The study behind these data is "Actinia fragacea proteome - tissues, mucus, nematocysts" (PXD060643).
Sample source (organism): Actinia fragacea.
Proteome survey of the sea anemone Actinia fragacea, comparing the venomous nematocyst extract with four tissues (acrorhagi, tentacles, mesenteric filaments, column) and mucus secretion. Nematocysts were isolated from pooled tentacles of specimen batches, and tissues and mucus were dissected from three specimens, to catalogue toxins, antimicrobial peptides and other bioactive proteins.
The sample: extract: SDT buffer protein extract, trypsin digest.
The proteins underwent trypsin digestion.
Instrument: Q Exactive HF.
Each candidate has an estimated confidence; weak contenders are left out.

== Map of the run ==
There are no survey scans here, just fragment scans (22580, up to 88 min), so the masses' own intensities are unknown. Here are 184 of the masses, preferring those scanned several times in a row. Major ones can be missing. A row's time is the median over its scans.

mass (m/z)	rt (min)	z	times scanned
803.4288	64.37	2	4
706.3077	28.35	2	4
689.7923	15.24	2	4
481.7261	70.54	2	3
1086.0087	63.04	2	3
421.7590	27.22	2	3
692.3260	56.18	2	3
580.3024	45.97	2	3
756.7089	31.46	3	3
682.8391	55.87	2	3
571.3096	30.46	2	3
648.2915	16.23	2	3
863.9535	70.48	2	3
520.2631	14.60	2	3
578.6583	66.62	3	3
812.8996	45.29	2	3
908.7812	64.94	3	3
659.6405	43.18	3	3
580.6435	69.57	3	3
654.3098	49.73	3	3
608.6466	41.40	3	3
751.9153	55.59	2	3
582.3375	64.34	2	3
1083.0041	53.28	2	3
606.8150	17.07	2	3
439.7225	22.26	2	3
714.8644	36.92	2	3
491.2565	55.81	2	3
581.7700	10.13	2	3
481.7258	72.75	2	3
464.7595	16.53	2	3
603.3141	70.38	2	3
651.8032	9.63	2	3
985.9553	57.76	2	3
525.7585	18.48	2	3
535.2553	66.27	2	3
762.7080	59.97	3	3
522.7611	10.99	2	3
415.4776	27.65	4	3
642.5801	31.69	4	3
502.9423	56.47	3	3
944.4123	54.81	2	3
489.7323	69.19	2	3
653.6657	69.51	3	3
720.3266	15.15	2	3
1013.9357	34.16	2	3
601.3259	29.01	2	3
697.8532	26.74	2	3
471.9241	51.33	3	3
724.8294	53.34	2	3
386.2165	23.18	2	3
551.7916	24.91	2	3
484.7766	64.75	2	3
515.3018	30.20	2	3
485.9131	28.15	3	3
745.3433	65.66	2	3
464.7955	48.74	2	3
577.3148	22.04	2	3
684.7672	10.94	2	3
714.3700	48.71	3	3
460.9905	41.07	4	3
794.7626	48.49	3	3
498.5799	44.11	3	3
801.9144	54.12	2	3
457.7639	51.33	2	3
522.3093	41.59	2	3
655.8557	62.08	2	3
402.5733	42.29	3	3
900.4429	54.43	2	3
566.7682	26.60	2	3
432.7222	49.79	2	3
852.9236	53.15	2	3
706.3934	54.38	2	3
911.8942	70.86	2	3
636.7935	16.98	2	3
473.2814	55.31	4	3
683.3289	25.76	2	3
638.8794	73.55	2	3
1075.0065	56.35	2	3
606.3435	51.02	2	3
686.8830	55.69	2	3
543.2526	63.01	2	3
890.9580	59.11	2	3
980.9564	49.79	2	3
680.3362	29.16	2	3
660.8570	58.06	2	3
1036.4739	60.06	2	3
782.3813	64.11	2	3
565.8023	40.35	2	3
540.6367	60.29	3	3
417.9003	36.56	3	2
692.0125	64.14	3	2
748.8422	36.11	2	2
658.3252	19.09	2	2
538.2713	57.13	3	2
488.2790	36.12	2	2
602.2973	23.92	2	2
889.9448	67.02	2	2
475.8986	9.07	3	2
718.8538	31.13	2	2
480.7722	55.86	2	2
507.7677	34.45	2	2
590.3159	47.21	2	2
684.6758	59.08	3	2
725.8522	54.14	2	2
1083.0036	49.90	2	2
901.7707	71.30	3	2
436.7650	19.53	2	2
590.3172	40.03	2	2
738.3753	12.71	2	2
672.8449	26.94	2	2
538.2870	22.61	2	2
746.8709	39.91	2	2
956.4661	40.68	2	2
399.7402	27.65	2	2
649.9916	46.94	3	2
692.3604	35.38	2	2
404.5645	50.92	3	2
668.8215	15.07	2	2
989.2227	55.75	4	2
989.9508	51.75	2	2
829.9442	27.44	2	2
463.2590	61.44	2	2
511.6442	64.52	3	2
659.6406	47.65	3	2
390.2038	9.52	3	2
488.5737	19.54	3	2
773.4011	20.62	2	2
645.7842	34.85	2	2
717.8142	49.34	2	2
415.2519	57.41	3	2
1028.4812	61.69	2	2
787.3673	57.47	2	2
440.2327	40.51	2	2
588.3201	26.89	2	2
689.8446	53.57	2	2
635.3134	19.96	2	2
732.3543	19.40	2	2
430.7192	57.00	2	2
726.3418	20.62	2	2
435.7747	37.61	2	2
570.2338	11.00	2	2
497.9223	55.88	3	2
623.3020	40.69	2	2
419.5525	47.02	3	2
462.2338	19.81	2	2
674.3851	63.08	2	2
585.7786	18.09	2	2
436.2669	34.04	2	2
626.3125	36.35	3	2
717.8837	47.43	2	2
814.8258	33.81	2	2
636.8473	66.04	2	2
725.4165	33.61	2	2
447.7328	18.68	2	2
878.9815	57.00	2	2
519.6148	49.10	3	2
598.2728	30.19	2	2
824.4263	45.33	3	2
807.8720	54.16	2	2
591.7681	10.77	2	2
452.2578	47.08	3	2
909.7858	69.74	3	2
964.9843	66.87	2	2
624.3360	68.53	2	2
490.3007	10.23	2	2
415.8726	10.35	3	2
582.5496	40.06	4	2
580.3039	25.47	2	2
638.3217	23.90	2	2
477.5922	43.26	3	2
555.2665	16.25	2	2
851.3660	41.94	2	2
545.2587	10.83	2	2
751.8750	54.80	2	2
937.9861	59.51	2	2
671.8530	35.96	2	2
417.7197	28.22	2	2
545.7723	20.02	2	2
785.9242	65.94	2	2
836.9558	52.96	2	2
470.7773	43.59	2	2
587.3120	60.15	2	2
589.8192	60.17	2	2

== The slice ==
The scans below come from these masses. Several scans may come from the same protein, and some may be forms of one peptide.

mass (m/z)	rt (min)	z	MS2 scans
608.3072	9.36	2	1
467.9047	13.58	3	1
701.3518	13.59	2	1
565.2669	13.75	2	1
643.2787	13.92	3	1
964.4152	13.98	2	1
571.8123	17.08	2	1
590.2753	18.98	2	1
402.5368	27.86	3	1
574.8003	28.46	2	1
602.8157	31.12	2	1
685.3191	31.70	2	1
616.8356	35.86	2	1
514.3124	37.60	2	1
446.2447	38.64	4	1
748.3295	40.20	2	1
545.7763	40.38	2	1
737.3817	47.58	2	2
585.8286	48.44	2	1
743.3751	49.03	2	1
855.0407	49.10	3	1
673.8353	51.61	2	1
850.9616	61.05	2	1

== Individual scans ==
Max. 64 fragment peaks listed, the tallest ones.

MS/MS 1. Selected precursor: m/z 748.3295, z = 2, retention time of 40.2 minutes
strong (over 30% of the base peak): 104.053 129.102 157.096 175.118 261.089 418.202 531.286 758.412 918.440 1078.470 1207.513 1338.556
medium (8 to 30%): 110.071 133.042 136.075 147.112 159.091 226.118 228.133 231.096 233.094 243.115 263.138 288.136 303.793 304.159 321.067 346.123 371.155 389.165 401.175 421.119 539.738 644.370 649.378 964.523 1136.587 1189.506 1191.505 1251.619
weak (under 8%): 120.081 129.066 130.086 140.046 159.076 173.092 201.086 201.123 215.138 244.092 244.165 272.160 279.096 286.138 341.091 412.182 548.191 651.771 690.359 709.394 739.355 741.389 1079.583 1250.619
Annotation: 175.118 [y1] | 304.159 [y2] | 418.202 [y3] | 531.286 [y4] | 644.370 [y5] | 758.412 [y6] | 918.440 [y7] | 1078.470 [y8] | 539.738 [y8(2+)] | 1207.513 [y9] | 1338.556 [y10] | 157.096 [b2] | 288.136 [b3] | 401.175 [y3-NH3] | 741.389 [y6-NH3] | 1189.506 [y9-H2O] | 129.102 [a2] | 228.133 [internal NL] | 233.094 [internal ME-CO] | 244.092 [internal NE] | 261.089 [internal ME] | 321.067 [internal C[+57.0215]C[+57.0215]] | 421.119 [internal MEC[+57.0215]] | 548.191 [internal C[+57.0215]C[+57.0215]NL] | 104.053 [Imm-M] | 133.042 [Imm-C(cam)]
Candidate: GVMEC[+57.0215]C[+57.0215]NLLNER as its M+1 isotope
Estimated confidence: very high
Next best: none close

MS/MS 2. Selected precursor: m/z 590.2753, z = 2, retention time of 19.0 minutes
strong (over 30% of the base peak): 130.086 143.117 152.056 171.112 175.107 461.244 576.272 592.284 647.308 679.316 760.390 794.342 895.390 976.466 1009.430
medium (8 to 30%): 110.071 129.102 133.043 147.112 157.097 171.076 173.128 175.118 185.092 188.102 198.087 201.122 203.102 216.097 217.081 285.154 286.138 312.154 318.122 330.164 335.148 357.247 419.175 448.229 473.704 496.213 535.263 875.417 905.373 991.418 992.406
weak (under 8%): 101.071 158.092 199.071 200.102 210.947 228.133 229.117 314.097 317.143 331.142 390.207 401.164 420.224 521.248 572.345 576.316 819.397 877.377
Annotation: 175.118 [y1] | 335.148 [y2] | 448.229 [y3] | 535.263 [y4] | 592.284 [y5] | 679.316 [y6] | 794.342 [y7] | 895.390 [y8] | 1009.430 [y9] | 171.112 [b2] | 285.154 [b3] | 158.092 [y1-NH3] | 318.122 [y2-NH3] | 877.377 [y8-H2O] | 991.418 [y9-H2O] | 992.406 [y9-NH3] | 496.213 [y9-H2O(2+)] | 143.117 [a2] | 173.128 [internal SI-CO] | 188.102 [internal NT-CO] | 198.087 [internal NT-H2O] | 199.071 [internal TD-H2O] | 201.122 [internal SI] | 216.097 [internal NT] | 217.081 [internal TD] | 228.133 [internal LN] | 133.043 [Imm-C(cam)]
Candidate: GLNTDSGSIC[+57.0215]R
Estimated confidence: very high
Next best: none close

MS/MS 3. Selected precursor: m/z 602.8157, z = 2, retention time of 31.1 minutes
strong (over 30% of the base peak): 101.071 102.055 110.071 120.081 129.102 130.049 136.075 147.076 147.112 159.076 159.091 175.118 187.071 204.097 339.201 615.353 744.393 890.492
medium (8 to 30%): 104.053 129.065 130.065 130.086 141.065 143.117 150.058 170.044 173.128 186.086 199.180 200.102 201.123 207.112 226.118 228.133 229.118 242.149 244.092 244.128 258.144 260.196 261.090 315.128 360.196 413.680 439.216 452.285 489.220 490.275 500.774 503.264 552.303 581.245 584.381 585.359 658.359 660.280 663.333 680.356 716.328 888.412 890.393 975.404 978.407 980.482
Annotation: 147.112 [y1] | 439.216 [y3] | 552.303 [y4] | 680.356 [y5] | 890.492 [y7] | 187.071 [b2] | 315.128 [b3] | 129.102 [y1-H2O] | 130.086 [y1-NH3] | 258.144 [y2-H2O] | 663.333 [y5-NH3] | 500.774 [y8-H2O(2+)] | 159.076 [a2] | 339.201 [internal QPI] | 452.285 [internal PIQI] | 744.393 [internal PIQIYE] | 101.071 [Imm-Q] | 102.055 [Imm-E] | 136.075 [Imm-Y]
Candidate: ADQPIQIYEK
Estimated confidence: very high
Next best: none close

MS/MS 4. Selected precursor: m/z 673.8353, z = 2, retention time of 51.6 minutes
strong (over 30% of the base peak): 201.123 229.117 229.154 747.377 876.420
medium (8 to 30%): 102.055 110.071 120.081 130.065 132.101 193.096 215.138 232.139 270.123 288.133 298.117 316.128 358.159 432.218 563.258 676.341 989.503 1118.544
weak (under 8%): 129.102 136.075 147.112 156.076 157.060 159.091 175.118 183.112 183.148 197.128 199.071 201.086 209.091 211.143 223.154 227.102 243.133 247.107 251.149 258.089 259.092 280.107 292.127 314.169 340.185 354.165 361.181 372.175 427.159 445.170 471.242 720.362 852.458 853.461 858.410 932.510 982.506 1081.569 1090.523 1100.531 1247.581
Annotation: 175.118 [y1] | 232.139 [y2] | 361.181 [y3] | 432.218 [y4] | 563.258 [y5] | 676.341 [y6] | 747.377 [y7] | 876.420 [y8] | 989.503 [y9] | 1118.544 [y10] | 1247.581 [y11] | 229.117 [b2] | 358.159 [b3] | 471.242 [b4] | 858.410 [y8-H2O] | 1100.531 [y10-H2O] | 201.123 [a2] | 201.086 [internal EA] | 215.138 [internal EI-CO] | 243.133 [internal EI] | 259.092 [internal EE] | 314.169 [internal IEA] | 354.165 [internal EEI-H2O] | 372.175 [internal EEI] | 102.055 [Imm-E]
Candidate: VEEIEALMAEGR
Estimated confidence: very high
Next best: none close

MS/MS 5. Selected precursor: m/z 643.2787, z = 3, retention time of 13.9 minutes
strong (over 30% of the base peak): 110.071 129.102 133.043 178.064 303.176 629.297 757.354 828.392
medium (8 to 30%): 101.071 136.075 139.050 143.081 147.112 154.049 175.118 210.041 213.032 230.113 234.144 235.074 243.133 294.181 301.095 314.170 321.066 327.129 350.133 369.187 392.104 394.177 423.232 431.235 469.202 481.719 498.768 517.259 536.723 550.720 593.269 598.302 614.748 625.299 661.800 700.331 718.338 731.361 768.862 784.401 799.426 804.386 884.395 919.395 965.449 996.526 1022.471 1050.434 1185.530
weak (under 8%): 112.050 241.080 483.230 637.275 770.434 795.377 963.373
Annotation: 175.118 [y1] | 303.176 [y2] | 629.297 [y5] | 700.331 [y6] | 757.354 [y7] | 828.392 [y8] | 965.449 [y9] | 483.230 [y9(2+)] | 1022.471 [y10] | 1185.530 [y11] | 593.269 [y11(2+)] | 661.800 [y12(2+)] | 718.338 [y13(2+)] | 768.862 [y14(2+)] | 804.386 [y15(2+)] | 884.395 [y16(2+)] | 321.066 [b2] | 392.104 [b3] | 963.373 [b8] | 550.720 [b9(2+)] | 614.748 [b11(2+)] | 795.377 [y15-H2O(2+)] | 133.043 [a1] | 637.275 [prec-H2O(3+)] | 327.129 [internal PND] | 423.232 [internal ATLH] | 101.071 [Imm-Q] | 110.071 [Imm-H] | 136.075 [Imm-Y]
Candidate: C[+57.0215]C[+57.0215]ATLHYGHAGAPNDQR
Estimated confidence: very high
Next best: none close

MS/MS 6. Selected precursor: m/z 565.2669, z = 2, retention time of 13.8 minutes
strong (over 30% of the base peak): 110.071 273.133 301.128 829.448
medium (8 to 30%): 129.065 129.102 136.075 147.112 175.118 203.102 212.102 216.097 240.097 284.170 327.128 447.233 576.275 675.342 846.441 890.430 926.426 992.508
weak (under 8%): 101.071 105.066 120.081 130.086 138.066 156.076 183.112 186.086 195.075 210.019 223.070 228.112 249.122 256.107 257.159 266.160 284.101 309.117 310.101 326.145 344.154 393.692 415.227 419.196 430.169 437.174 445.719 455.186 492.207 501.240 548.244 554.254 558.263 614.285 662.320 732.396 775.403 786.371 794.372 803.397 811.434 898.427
Annotation: 147.112 [y1] | 284.170 [y2] | 447.233 [y3] | 576.275 [y4] | 675.342 [y5] | 803.397 [y6] | 890.430 [y7] | 445.719 [y7(2+)] | 240.097 [b2] | 327.128 [b3] | 455.186 [b4] | 554.254 [b5] | 492.207 [b8(2+)] | 129.102 [y1-H2O] | 130.086 [y1-NH3] | 266.160 [y2-H2O] | 558.263 [y4-H2O] | 786.371 [y6-NH3] | 393.692 [y6-NH3(2+)] | 501.240 [y8-NH3(2+)] | 223.070 [b2-NH3] | 309.117 [b3-H2O] | 310.101 [b3-NH3] | 437.174 [b4-H2O] | 212.102 [a2] | 326.145 [internal QSQ-H2O] | 344.154 [internal QSQ] | 430.169 [internal EYH] | 101.071 [Imm-Q] | 110.071 [Imm-H] | 136.075 [Imm-Y]
Candidate: [-17.0265]-QQSQVEYHK
Estimated confidence: very high
Next best: none close

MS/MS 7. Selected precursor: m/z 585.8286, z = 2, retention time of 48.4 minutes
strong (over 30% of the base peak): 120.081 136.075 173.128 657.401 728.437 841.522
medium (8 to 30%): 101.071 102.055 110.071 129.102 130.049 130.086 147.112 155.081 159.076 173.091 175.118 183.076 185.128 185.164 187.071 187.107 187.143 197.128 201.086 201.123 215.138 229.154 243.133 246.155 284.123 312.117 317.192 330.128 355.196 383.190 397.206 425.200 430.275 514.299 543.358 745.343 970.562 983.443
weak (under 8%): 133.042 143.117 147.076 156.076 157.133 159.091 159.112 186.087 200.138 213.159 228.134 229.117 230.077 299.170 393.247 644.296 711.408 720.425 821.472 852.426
Annotation: 175.118 [y1] | 246.155 [y2] | 317.192 [y3] | 430.275 [y4] | 543.358 [y5] | 657.401 [y6] | 728.437 [y7] | 841.522 [y8] | 970.562 [y9] | 201.086 [b2] | 330.128 [b3] | 711.408 [y7-NH3] | 183.076 [b2-H2O] | 312.117 [b3-H2O] | 425.200 [b4-H2O] | 102.055 [a1] | 173.091 [a2] | 157.133 [internal IA-CO] | 185.128 [internal IA] | 186.087 [internal AN] | 200.138 [internal NL-CO] | 215.138 [internal EI-CO] | 228.134 [internal NL] | 243.133 [internal EI] | 299.170 [internal IAN]
Candidate: EAEIANLIAAR
Estimated confidence: very high
Next best: none close

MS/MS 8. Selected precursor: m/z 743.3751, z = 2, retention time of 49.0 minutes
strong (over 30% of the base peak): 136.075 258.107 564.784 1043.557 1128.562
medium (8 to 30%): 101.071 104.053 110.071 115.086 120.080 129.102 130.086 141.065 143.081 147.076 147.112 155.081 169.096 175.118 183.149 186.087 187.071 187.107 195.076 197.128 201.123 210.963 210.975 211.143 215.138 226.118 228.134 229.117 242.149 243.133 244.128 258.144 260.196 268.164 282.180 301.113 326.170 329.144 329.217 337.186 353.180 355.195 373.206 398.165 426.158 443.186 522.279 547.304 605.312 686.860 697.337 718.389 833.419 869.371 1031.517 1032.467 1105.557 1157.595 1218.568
Annotation: 147.112 [y1] | 605.312 [y5] | 718.389 [y6] | 833.419 [y7] | 1043.557 [y9] | 522.279 [y9(2+)] | 1157.595 [y10] | 143.081 [b2] | 258.107 [b3] | 329.144 [b4] | 443.186 [b5] | 129.102 [y1-H2O] | 130.086 [y1-NH3] | 329.217 [y3-H2O] | 426.158 [b5-NH3] | 115.086 [a2] | 301.113 [internal DAN] | 326.170 [internal PID] | 398.165 [internal DANP] | 697.337 [internal PIDIEE]
Candidate: AADANPIDIEELSK
Estimated confidence: very high
Next best: none close

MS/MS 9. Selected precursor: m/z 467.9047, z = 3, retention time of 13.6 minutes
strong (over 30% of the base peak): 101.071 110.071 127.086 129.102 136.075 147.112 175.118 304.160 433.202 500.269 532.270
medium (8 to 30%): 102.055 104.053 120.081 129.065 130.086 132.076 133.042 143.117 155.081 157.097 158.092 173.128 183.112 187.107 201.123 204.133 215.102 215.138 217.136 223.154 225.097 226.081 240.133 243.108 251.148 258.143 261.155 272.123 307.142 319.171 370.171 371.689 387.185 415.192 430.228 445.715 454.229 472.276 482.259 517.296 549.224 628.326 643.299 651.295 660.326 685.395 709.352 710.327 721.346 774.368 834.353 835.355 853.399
Annotation: 175.118 [y1] | 304.160 [y2] | 433.202 [y3] | 532.270 [y4] | 660.326 [y5] | 774.368 [y6] | 258.143 [b2] | 387.185 [b3] | 500.269 [b4] | 628.326 [b5] | 371.689 [b6(2+)] | 158.092 [y1-NH3] | 415.192 [y3-H2O] | 643.299 [y5-NH3] | 240.133 [b2-H2O] | 482.259 [b4-H2O] | 853.399 [b7-NH3] | 472.276 [a4] | 101.071 [Imm-Q] | 102.055 [Imm-E]
Candidate: KEELQNQVEER
Estimated confidence: very high
Next best: none close

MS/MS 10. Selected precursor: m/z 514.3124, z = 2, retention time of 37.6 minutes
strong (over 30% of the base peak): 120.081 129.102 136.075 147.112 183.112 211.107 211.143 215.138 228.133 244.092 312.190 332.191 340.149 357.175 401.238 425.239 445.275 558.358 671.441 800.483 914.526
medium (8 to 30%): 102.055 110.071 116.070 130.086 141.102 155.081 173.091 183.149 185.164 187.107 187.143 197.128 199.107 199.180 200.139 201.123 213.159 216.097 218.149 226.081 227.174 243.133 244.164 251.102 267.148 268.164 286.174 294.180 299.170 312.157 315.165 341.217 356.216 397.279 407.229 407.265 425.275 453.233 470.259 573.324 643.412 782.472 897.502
Annotation: 147.112 [y1] | 218.149 [y2] | 332.191 [y3] | 445.275 [y4] | 558.358 [y5] | 671.441 [y6] | 800.483 [y7] | 914.526 [y8] | 228.133 [b2] | 357.175 [b3] | 470.259 [b4] | 129.102 [y1-H2O] | 130.086 [y1-NH3] | 201.123 [y2-NH3] | 315.165 [y3-NH3] | 782.472 [y7-H2O] | 897.502 [y8-NH3] | 211.107 [b2-NH3] | 340.149 [b3-NH3] | 453.233 [b4-NH3] | 200.139 [a2] | 199.180 [internal LI-CO] | 215.138 [internal EL-CO] | 216.097 [internal NE-CO] | 226.081 [internal NE-H2O] | 227.174 [internal LI] | 243.133 [internal EL] | 244.092 [internal NE] | 299.170 [internal LNA] | 341.217 [internal ILN] | 356.216 [internal ELI] | 102.055 [Imm-E]
Candidate: LNELILNAK
Estimated confidence: very high
Next best: none close

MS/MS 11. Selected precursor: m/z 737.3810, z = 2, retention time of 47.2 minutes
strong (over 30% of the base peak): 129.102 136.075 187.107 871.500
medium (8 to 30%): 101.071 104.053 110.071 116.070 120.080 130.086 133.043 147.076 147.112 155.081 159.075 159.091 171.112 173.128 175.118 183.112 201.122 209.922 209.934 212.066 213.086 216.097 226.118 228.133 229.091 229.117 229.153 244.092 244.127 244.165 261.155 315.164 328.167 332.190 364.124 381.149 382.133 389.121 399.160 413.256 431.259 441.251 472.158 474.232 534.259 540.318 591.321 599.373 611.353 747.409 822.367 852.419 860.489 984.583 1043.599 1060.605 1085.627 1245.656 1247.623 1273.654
Annotation: 147.112 [y1] | 261.155 [y2] | 332.190 [y3] | 431.259 [y4] | 871.500 [y8] | 984.583 [y9] | 1085.627 [y10] | 1245.656 [y11] | 229.091 [b2] | 389.121 [b3] | 129.102 [y1-H2O] | 130.086 [y1-NH3] | 244.127 [y2-NH3] | 315.164 [y3-NH3] | 212.066 [b2-NH3] | 472.158 [b4-H2O] | 328.167 [internal PMV] | 441.251 [internal IPMV] | 540.318 [internal PMVIV] | 611.353 [internal PMVIVA] | 104.053 [Imm-M] | 133.043 [Imm-C(cam)]
Candidate: NNC[+57.0215]TIPMVIVANK
Estimated confidence: very high
Next best: none close

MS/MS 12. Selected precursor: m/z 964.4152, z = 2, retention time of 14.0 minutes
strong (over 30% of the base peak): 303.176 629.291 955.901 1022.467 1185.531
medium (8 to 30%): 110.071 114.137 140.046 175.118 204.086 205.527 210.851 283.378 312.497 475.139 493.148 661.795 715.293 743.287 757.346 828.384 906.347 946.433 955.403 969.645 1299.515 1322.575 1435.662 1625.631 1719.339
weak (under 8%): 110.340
Same neutral mass as scan 5, in a different charge state and at about the same time. Recurring here: that scan's y1, y2, y5, y7, y8, y10, y11 and y12(2+).
Annotation: 175.118 [y1] | 303.176 [y2] | 629.291 [y5] | 757.346 [y7] | 828.384 [y8] | 1022.467 [y10] | 1185.531 [y11] | 1322.575 [y12] | 661.795 [y12(2+)] | 1435.662 [y13] | 493.148 [b4] | 743.287 [b6] | 906.347 [b7] | 1299.515 [b12] | 1625.631 [b15] | 475.139 [b4-H2O] | 715.293 [a6] | 955.403 [prec-H2O(2+)] | 955.901 [prec-NH3(2+)] | 110.071 [Imm-H]
Candidate: C[+57.0215]C[+57.0215]ATLHYGHAGAPNDQR
Estimated confidence: very high
Next best: none close

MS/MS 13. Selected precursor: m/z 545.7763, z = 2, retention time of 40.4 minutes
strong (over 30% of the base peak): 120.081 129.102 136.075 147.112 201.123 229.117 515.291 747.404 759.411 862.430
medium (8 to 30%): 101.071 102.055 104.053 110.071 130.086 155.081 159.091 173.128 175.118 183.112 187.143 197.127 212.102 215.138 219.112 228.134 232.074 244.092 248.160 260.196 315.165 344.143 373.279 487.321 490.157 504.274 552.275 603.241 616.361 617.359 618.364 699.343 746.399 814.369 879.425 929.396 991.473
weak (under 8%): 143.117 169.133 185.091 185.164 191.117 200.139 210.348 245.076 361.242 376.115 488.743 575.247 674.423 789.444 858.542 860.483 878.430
Annotation: 147.112 [y1] | 260.196 [y2] | 373.279 [y3] | 487.321 [y4] | 616.361 [y5] | 747.404 [y6] | 862.430 [y7] | 991.473 [y8] | 229.117 [b2] | 344.143 [b3] | 129.102 [y1-H2O] | 130.086 [y1-NH3] | 201.123 [a2] | 376.115 [internal EDM] | 490.157 [internal DMEN] | 102.055 [Imm-E] | 104.053 [Imm-M]
Candidate: VEDMENLIK
Estimated confidence: very high
Next best: none close

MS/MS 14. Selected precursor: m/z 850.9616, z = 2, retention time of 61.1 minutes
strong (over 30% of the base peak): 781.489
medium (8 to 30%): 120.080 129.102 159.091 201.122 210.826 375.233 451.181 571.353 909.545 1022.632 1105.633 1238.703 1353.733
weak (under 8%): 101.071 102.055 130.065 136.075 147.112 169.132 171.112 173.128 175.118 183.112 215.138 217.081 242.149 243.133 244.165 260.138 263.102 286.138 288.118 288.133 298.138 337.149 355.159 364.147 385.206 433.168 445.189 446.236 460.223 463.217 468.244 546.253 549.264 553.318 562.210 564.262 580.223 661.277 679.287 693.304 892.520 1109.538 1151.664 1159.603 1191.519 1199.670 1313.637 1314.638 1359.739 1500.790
Annotation: 175.118 [y1] | 375.233 [y3] | 571.353 [y5] | 781.489 [y7] | 909.545 [y8] | 1022.632 [y9] | 1151.664 [y10] | 1238.703 [y11] | 1353.733 [y12] | 1500.790 [y13] | 201.122 [b2] | 463.217 [b4] | 679.287 [b6] | 892.520 [y8-NH3] | 183.112 [b2-H2O] | 661.277 [b6-H2O] | 173.128 [a2] | 215.138 [internal EL-CO] | 217.081 [internal SE] | 242.149 [internal LQ] | 243.133 [internal EL] | 263.102 [internal FD] | 364.147 [internal TFD] | 445.189 [internal DSEL] | 451.181 [internal TFDS] | 468.244 [internal ELQP] | 101.071 [Imm-Q] | 102.055 [Imm-E] | 120.080 [Imm-F]
Candidate: VTFDSELQPLPVTVR
Estimated confidence: very high
Next best: none close

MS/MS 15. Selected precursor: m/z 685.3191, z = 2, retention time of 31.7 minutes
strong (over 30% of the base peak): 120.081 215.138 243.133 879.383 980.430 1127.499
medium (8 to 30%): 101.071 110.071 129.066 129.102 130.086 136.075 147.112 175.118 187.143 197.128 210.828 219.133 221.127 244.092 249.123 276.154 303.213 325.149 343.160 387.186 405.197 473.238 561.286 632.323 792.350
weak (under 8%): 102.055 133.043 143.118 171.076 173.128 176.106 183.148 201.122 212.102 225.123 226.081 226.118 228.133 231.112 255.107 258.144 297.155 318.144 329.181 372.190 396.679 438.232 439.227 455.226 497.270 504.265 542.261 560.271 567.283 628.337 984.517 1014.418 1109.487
Annotation: 147.112 [y1] | 276.154 [y2] | 405.197 [y3] | 504.265 [y4] | 561.286 [y5] | 632.323 [y6] | 792.350 [y7] | 396.679 [y7(2+)] | 879.383 [y8] | 980.430 [y9] | 1127.499 [y10] | 243.133 [b2] | 129.102 [y1-H2O] | 130.086 [y1-NH3] | 258.144 [y2-H2O] | 387.186 [y3-H2O] | 1109.487 [y10-H2O] | 225.123 [b2-H2O] | 372.190 [b3-H2O] | 473.238 [b4-H2O] | 560.271 [b5-H2O] | 102.055 [a1] | 215.138 [a2] | 101.071 [internal AG-CO] | 129.066 [internal AG] | 221.127 [internal FT-CO] | 228.133 [internal AGV] | 231.112 [internal FT-H2O] | 249.123 [internal FT] | 120.081 [Imm-F] | 133.043 [Imm-C(cam)]
Candidate: EIFTSC[+57.0215]AGVEEK
Estimated confidence: very high
Next best: none close

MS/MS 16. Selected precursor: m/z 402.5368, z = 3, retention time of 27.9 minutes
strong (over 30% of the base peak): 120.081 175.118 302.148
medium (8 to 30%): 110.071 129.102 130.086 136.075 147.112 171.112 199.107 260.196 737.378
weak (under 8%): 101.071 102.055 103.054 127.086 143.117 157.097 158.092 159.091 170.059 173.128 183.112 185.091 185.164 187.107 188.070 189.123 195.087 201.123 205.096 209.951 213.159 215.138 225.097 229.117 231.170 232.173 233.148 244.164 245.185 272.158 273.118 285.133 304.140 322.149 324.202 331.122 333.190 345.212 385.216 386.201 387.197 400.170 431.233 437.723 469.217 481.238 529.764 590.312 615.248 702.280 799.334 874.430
Annotation: 147.112 [y1] | 260.196 [y2] | 590.312 [y5] | 737.378 [y6] | 874.430 [y7] | 437.723 [y7(2+)] | 481.238 [y8(2+)] | 529.764 [y9(2+)] | 469.217 [b4] | 129.102 [y1-H2O] | 130.086 [y1-NH3] | 304.140 [internal PSH-H2O] | 322.149 [internal PSH] | 331.122 [internal TND] | 110.071 [Imm-H] | 120.081 [Imm-F]
Candidate: FPSHFTNDLK
Estimated confidence: very high
Next best: none close

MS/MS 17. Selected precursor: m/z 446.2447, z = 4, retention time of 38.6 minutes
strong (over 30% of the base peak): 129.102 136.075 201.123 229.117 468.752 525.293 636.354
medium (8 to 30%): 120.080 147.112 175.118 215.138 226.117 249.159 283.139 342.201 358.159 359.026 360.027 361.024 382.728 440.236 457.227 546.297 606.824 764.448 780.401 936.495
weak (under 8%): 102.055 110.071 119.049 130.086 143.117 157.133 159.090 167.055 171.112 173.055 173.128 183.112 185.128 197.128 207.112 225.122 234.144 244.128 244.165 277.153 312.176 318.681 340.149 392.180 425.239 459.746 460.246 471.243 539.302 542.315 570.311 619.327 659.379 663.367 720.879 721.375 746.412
Annotation: 175.118 [y1] | 312.176 [y2] | 440.236 [y3] | 539.302 [y4] | 636.354 [y5] | 318.681 [y5(2+)] | 764.448 [y6] | 382.728 [y6(2+)] | 936.495 [y8] | 468.752 [y8(2+)] | 525.293 [y9(2+)] | 606.824 [y10(2+)] | 663.367 [y11(2+)] | 720.879 [y12(2+)] | 229.117 [b2] | 342.201 [b3] | 457.227 [b4] | 570.311 [b5] | 619.327 [y5-NH3] | 459.746 [y8-H2O(2+)] | 201.123 [a2] | 542.315 [a5] | 143.117 [internal LG-CO] | 171.112 [internal LG] | 173.055 [internal GD] | 197.128 [internal PV] | 244.128 [internal DK] | 249.159 [internal IY-CO] | 277.153 [internal IY] | 340.149 [internal ELD-H2O] | 358.159 [internal ELD] | 392.180 [internal DIY] | 471.243 [internal ELDI] | 102.055 [Imm-E] | 110.071 [Imm-H] | 136.075 [Imm-Y] | 721.375 [y12(2+) 13C]
Candidate: VELDIYLGDKPVQHR
Estimated confidence: very high
Next best: none close

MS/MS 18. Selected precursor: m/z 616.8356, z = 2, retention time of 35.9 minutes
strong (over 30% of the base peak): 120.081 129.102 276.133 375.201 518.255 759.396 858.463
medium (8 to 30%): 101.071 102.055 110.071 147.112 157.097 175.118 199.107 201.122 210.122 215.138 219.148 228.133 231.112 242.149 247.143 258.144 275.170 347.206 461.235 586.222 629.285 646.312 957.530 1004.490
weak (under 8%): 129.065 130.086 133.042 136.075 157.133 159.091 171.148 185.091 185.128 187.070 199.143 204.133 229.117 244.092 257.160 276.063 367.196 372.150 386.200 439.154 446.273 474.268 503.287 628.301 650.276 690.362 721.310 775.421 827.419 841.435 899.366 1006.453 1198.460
Annotation: 147.112 [y1] | 275.170 [y2] | 461.235 [y4] | 518.255 [y5] | 646.312 [y6] | 759.396 [y7] | 858.463 [y8] | 957.530 [y9] | 129.065 [b2] | 276.133 [b3] | 375.201 [b4] | 474.268 [b5] | 129.102 [y1-H2O] | 130.086 [y1-NH3] | 257.160 [y2-H2O] | 258.144 [y2-NH3] | 386.200 [y3-H2O] | 628.301 [y6-H2O] | 629.285 [y6-NH3] | 841.435 [y8-NH3] | 101.071 [a2] | 347.206 [a4] | 446.273 [a5] | 171.148 [internal VV-CO] | 187.070 [internal GE] | 199.143 [internal VV] | 219.148 [internal FV-CO] | 242.149 [internal LQ] | 244.092 [internal GGE] | 247.143 [internal FV] | 372.150 [internal QGGE] | 102.055 [Imm-E] | 120.081 [Imm-F]
Candidate: GAFVVLQGGEQK
Estimated confidence: very high
Next best: none close

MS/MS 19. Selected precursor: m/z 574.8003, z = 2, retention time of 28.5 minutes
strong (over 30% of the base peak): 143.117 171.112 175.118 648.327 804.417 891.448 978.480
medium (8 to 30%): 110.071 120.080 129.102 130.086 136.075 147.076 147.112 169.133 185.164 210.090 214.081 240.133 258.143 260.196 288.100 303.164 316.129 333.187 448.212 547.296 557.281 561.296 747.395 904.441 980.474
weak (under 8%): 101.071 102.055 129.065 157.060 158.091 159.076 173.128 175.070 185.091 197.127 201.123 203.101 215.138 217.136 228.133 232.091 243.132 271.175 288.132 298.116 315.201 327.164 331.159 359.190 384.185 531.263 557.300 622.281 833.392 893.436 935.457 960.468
Annotation: 175.118 [y1] | 333.187 [y3] | 448.212 [y4] | 561.296 [y5] | 648.327 [y6] | 747.395 [y7] | 804.417 [y8] | 891.448 [y9] | 978.480 [y10] | 171.112 [b2] | 258.143 [b3] | 158.091 [y1-NH3] | 960.468 [y10-H2O] | 240.133 [b3-H2O] | 327.164 [b4-H2O] | 384.185 [b5-H2O] | 143.117 [a2] | 147.076 [internal SS-CO] | 157.060 [internal SS-H2O] | 159.076 [internal SA] | 173.128 [internal IS-CO] | 175.070 [internal SS] | 201.123 [internal IS] | 214.081 [internal SSG-H2O] | 232.091 [internal SSG] | 331.159 [internal SSGV]
Candidate: GISSGVSLDSAR
Estimated confidence: very high
Next best: none close

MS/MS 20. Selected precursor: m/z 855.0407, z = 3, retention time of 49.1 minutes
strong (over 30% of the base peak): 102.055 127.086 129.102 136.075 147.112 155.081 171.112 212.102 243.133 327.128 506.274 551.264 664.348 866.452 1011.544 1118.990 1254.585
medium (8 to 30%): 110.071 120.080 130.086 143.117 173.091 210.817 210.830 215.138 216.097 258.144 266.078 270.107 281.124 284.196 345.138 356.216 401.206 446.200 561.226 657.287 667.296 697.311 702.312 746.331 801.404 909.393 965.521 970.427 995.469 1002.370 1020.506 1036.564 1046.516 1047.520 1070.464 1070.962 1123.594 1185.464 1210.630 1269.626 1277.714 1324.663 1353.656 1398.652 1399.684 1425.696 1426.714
Annotation: 147.112 [y1] | 551.264 [y5] | 664.348 [y6] | 801.404 [y7] | 401.206 [y7(2+)] | 1011.544 [y9] | 506.274 [y9(2+)] | 1269.626 [y11] | 1070.464 [y18(2+)] | 1118.990 [y19(2+)] | 155.081 [b2] | 212.102 [b3] | 327.128 [b4] | 1002.370 [b10] | 129.102 [y1-H2O] | 130.086 [y1-NH3] | 258.144 [y2-H2O] | 127.086 [a2] | 270.107 [internal PGD] | 446.200 [internal PSNF] | 561.226 [internal PSNFD] | 102.055 [Imm-E] | 110.071 [Imm-H] | 120.080 [Imm-F] | 136.075 [Imm-Y] | 1070.962 [y18(2+) 13C]
Candidate: GPGDPSNFDDYEEEPLHISSTEK
Estimated confidence: very high
Next best: none close
Likely also present: AVITNSSAVSSGFLEVK, charge 2, m/z 854.96; its peaks: 171.112 [b2] | 284.196 [b3] | 866.452 [y8] | 965.521 [y9] | 1036.564 [y10] | 1123.594 [y11] | 1210.630 [y12] | 1324.663 [y13]

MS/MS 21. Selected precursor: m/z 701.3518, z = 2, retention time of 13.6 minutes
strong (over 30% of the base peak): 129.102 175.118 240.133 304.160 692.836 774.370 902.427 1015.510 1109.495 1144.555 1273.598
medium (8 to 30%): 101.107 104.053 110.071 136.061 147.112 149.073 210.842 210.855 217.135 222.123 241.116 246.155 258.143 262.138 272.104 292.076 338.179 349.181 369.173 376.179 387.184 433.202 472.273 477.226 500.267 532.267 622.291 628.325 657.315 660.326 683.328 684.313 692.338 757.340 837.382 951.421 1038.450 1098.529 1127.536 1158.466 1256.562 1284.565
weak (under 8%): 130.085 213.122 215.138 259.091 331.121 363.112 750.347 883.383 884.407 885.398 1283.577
Same neutral mass as scan 9, at another charge and at about the same time. Shared peaks include that scan's b4, b5, y1, y2, y3, y4, y5 and y6.
Annotation: 175.118 [y1] | 304.160 [y2] | 433.202 [y3] | 532.267 [y4] | 660.326 [y5] | 774.370 [y6] | 902.427 [y7] | 1015.510 [y8] | 1144.555 [y9] | 1273.598 [y10] | 258.143 [b2] | 387.184 [b3] | 500.267 [b4] | 628.325 [b5] | 1098.529 [b9] | 757.340 [y6-NH3] | 884.407 [y7-H2O] | 885.398 [y7-NH3] | 1127.536 [y9-NH3] | 1256.562 [y10-NH3] | 240.133 [b2-H2O] | 241.116 [b2-NH3] | 369.173 [b3-H2O] | 101.107 [a1] | 472.273 [a4] | 692.338 [prec-H2O(2+)] | 692.836 [prec-NH3(2+)] | 259.091 [internal EE]
Candidate: KEELQNQVEER
Estimated confidence: very high
Next best: none close

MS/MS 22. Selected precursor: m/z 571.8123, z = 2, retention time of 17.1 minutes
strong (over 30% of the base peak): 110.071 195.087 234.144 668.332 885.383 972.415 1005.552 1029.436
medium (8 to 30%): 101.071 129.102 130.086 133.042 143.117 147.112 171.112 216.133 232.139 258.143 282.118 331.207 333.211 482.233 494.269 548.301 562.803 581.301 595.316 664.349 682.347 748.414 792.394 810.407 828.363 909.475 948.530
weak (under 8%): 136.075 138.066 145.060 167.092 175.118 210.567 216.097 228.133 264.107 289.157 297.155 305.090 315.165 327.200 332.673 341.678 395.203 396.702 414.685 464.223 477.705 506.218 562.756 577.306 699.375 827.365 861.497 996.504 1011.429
Annotation: 147.112 [y1] | 234.144 [y2] | 333.211 [y3] | 548.301 [y5] | 748.414 [y7] | 861.497 [y8] | 948.530 [y9] | 1005.552 [y10] | 195.087 [b2] | 282.118 [b3] | 395.203 [b4] | 482.233 [b5] | 595.316 [b6] | 682.347 [b7] | 341.678 [b7(2+)] | 810.407 [b8] | 909.475 [b9] | 996.504 [b10] | 129.102 [y1-H2O] | 130.086 [y1-NH3] | 216.133 [y2-H2O] | 264.107 [b3-H2O] | 464.223 [b5-H2O] | 577.306 [b6-H2O] | 289.157 [b6-H2O(2+)] | 332.673 [b7-H2O(2+)] | 792.394 [b8-H2O] | 396.702 [b8-H2O(2+)] | 167.092 [a2] | 562.803 [prec-H2O(2+)] | 145.060 [internal GS] | 216.097 [internal SQ] | 228.133 [internal QV] | 258.143 [internal GSL] | 297.155 [internal SQV-H2O] | 315.165 [internal SQV] | 101.071 [Imm-Q] | 110.071 [Imm-H]
Candidate: HGSLSLSQVSK
Estimated confidence: very high
Next best: none close

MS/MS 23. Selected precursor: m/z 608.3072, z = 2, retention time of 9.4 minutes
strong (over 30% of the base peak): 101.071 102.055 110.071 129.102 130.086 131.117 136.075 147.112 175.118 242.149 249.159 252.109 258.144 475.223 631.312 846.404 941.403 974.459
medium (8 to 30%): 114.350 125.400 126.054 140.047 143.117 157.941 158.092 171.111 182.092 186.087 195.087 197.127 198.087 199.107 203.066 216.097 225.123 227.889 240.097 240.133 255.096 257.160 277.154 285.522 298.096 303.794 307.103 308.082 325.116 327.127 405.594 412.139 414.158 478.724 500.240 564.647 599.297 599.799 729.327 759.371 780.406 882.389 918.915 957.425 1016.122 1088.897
Annotation: 175.118 [y1] | 475.223 [y4] | 631.312 [y6] | 759.371 [y7] | 846.404 [y8] | 974.459 [y9] | 242.149 [b2] | 158.092 [y1-NH3] | 957.425 [y9-NH3] | 478.724 [y9-H2O(2+)] | 225.123 [b2-NH3] | 599.297 [prec-H2O(2+)] | 101.071 [Imm-Q] | 599.799 [prec-H2O(2+) 13C]
Candidate: LQQSQGVGQDR
Estimated confidence: very high
Next best: none close

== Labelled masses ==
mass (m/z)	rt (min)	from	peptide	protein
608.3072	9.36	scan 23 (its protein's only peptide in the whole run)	LQQSQGVGQDR	54 kDa nucleoporin (A0A6P8IUE5) (rests on one peptide)
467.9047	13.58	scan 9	KEELQNQVEER	Cilia- and flagella-associated protein 45 (A0A6P8IHS9)
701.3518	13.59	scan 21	KEELQNQVEER	Cilia- and flagella-associated protein 45 (A0A6P8IHS9)
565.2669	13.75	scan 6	[-17.0265]-QQSQVEYHK	LIM and SH3 domain protein Lasp-like (A0A6P8IDY0)
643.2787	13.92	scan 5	C[+57.0215]C[+57.0215]ATLHYGHAGAPNDQR	Xaa-Pro dipeptidase (A0A6P8HKP6)
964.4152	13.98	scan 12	C[+57.0215]C[+57.0215]ATLHYGHAGAPNDQR	Xaa-Pro dipeptidase (A0A6P8HKP6)
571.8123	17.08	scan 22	HGSLSLSQVSK	Gelsolin-like protein 1 (A0A6P8IA26)
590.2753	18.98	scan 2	GLNTDSGSIC[+57.0215]R	Xaa-Pro dipeptidase (A0A6P8HKP6)
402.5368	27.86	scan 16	FPSHFTNDLK	cAMP-dependent protein kinase (A0A6P8HVZ2)
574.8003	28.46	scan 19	GISSGVSLDSAR	26S proteasome non-ATPase regulatory subunit 2 (A0A6P8HCE6)
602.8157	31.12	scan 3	ADQPIQIYEK	cAMP-dependent protein kinase (A0A6P8HVZ2)
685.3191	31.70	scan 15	EIFTSC[+57.0215]AGVEEK	26S proteasome non-ATPase regulatory subunit 2 (A0A6P8HCE6)
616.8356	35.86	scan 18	GAFVVLQGGEQK	Xaa-Pro dipeptidase (A0A6P8HKP6)
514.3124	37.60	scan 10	LNELILNAK	Cilia- and flagella-associated protein 45 (A0A6P8IHS9)
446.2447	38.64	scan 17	VELDIYLGDKPVQHR	Gelsolin-like protein 1 (A0A6P8IA26)
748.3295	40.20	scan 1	GVMEC[+57.0215]C[+57.0215]NLLNER as its M+1 isotope	Indole-3-acetaldehyde oxidase-like (A0A6P8HK99)
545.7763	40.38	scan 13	VEDMENLIK	Cilia- and flagella-associated protein 45 (A0A6P8IHS9)
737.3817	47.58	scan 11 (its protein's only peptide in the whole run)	NNC[+57.0215]TIPMVIVANK	Ras-like protein rasG (A0A6P8HJE7) (rests on one peptide)
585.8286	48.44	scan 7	EAEIANLIAAR	Trichohyalin-like (A0A6P8HLV7)
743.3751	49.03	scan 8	AADANPIDIEELSK	Indole-3-acetaldehyde oxidase-like (A0A6P8HK99)
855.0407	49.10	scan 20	GPGDPSNFDDYEEEPLHISSTEK	cAMP-dependent protein kinase (A0A6P8HVZ2)
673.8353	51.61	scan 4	VEEIEALMAEGR	Xaa-Pro dipeptidase (A0A6P8HKP6)
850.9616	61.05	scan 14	VTFDSELQPLPVTVR	26S proteasome non-ATPase regulatory subunit 2 (A0A6P8HCE6)

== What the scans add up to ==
- Scans 1 and 8: 2 peptides of Indole-3-acetaldehyde oxidase-like (LOC116293509, A0A6P8HK99, Actinia tenebrosa). These scans cover residues 195-208 and 1032-1043 of its 1249 residues.
- Scans 2, 4, 5, 12 and 18: 4 peptides of Xaa-Pro dipeptidase (LOC116293104, A0A6P8HKP6, Actinia tenebrosa). These scans cover residues 42-53, 148-158, 249-265 and 471-482 of its 495 residues.
- Scans 3, 16 and 20: 3 peptides of cAMP-dependent protein kinase (LOC116293512, A0A6P8HVZ2, Actinia tenebrosa). These scans cover residues 240-249, 257-266 and 320-342 of its 350 residues.
- Scans 9, 10, 13 and 21: 3 peptides of Cilia- and flagella-associated protein 45 (LOC116301464, A0A6P8IHS9, Actinia tenebrosa). These scans cover residues 135-145, 194-202 and 295-303 of its 553 residues.
- Scans 14, 15 and 19: 3 peptides of 26S proteasome non-ATPase regulatory subunit 2 (LOC116287649, A0A6P8HCE6, Actinia tenebrosa). These scans cover residues 266-277, 347-358 and 823-837 of its 904 residues.
- Scans 17 and 22: 2 peptides of Gelsolin-like protein 1 (LOC116300248, A0A6P8IA26, Actinia tenebrosa). These scans cover residues 115-129 and 283-293 of its 366 residues.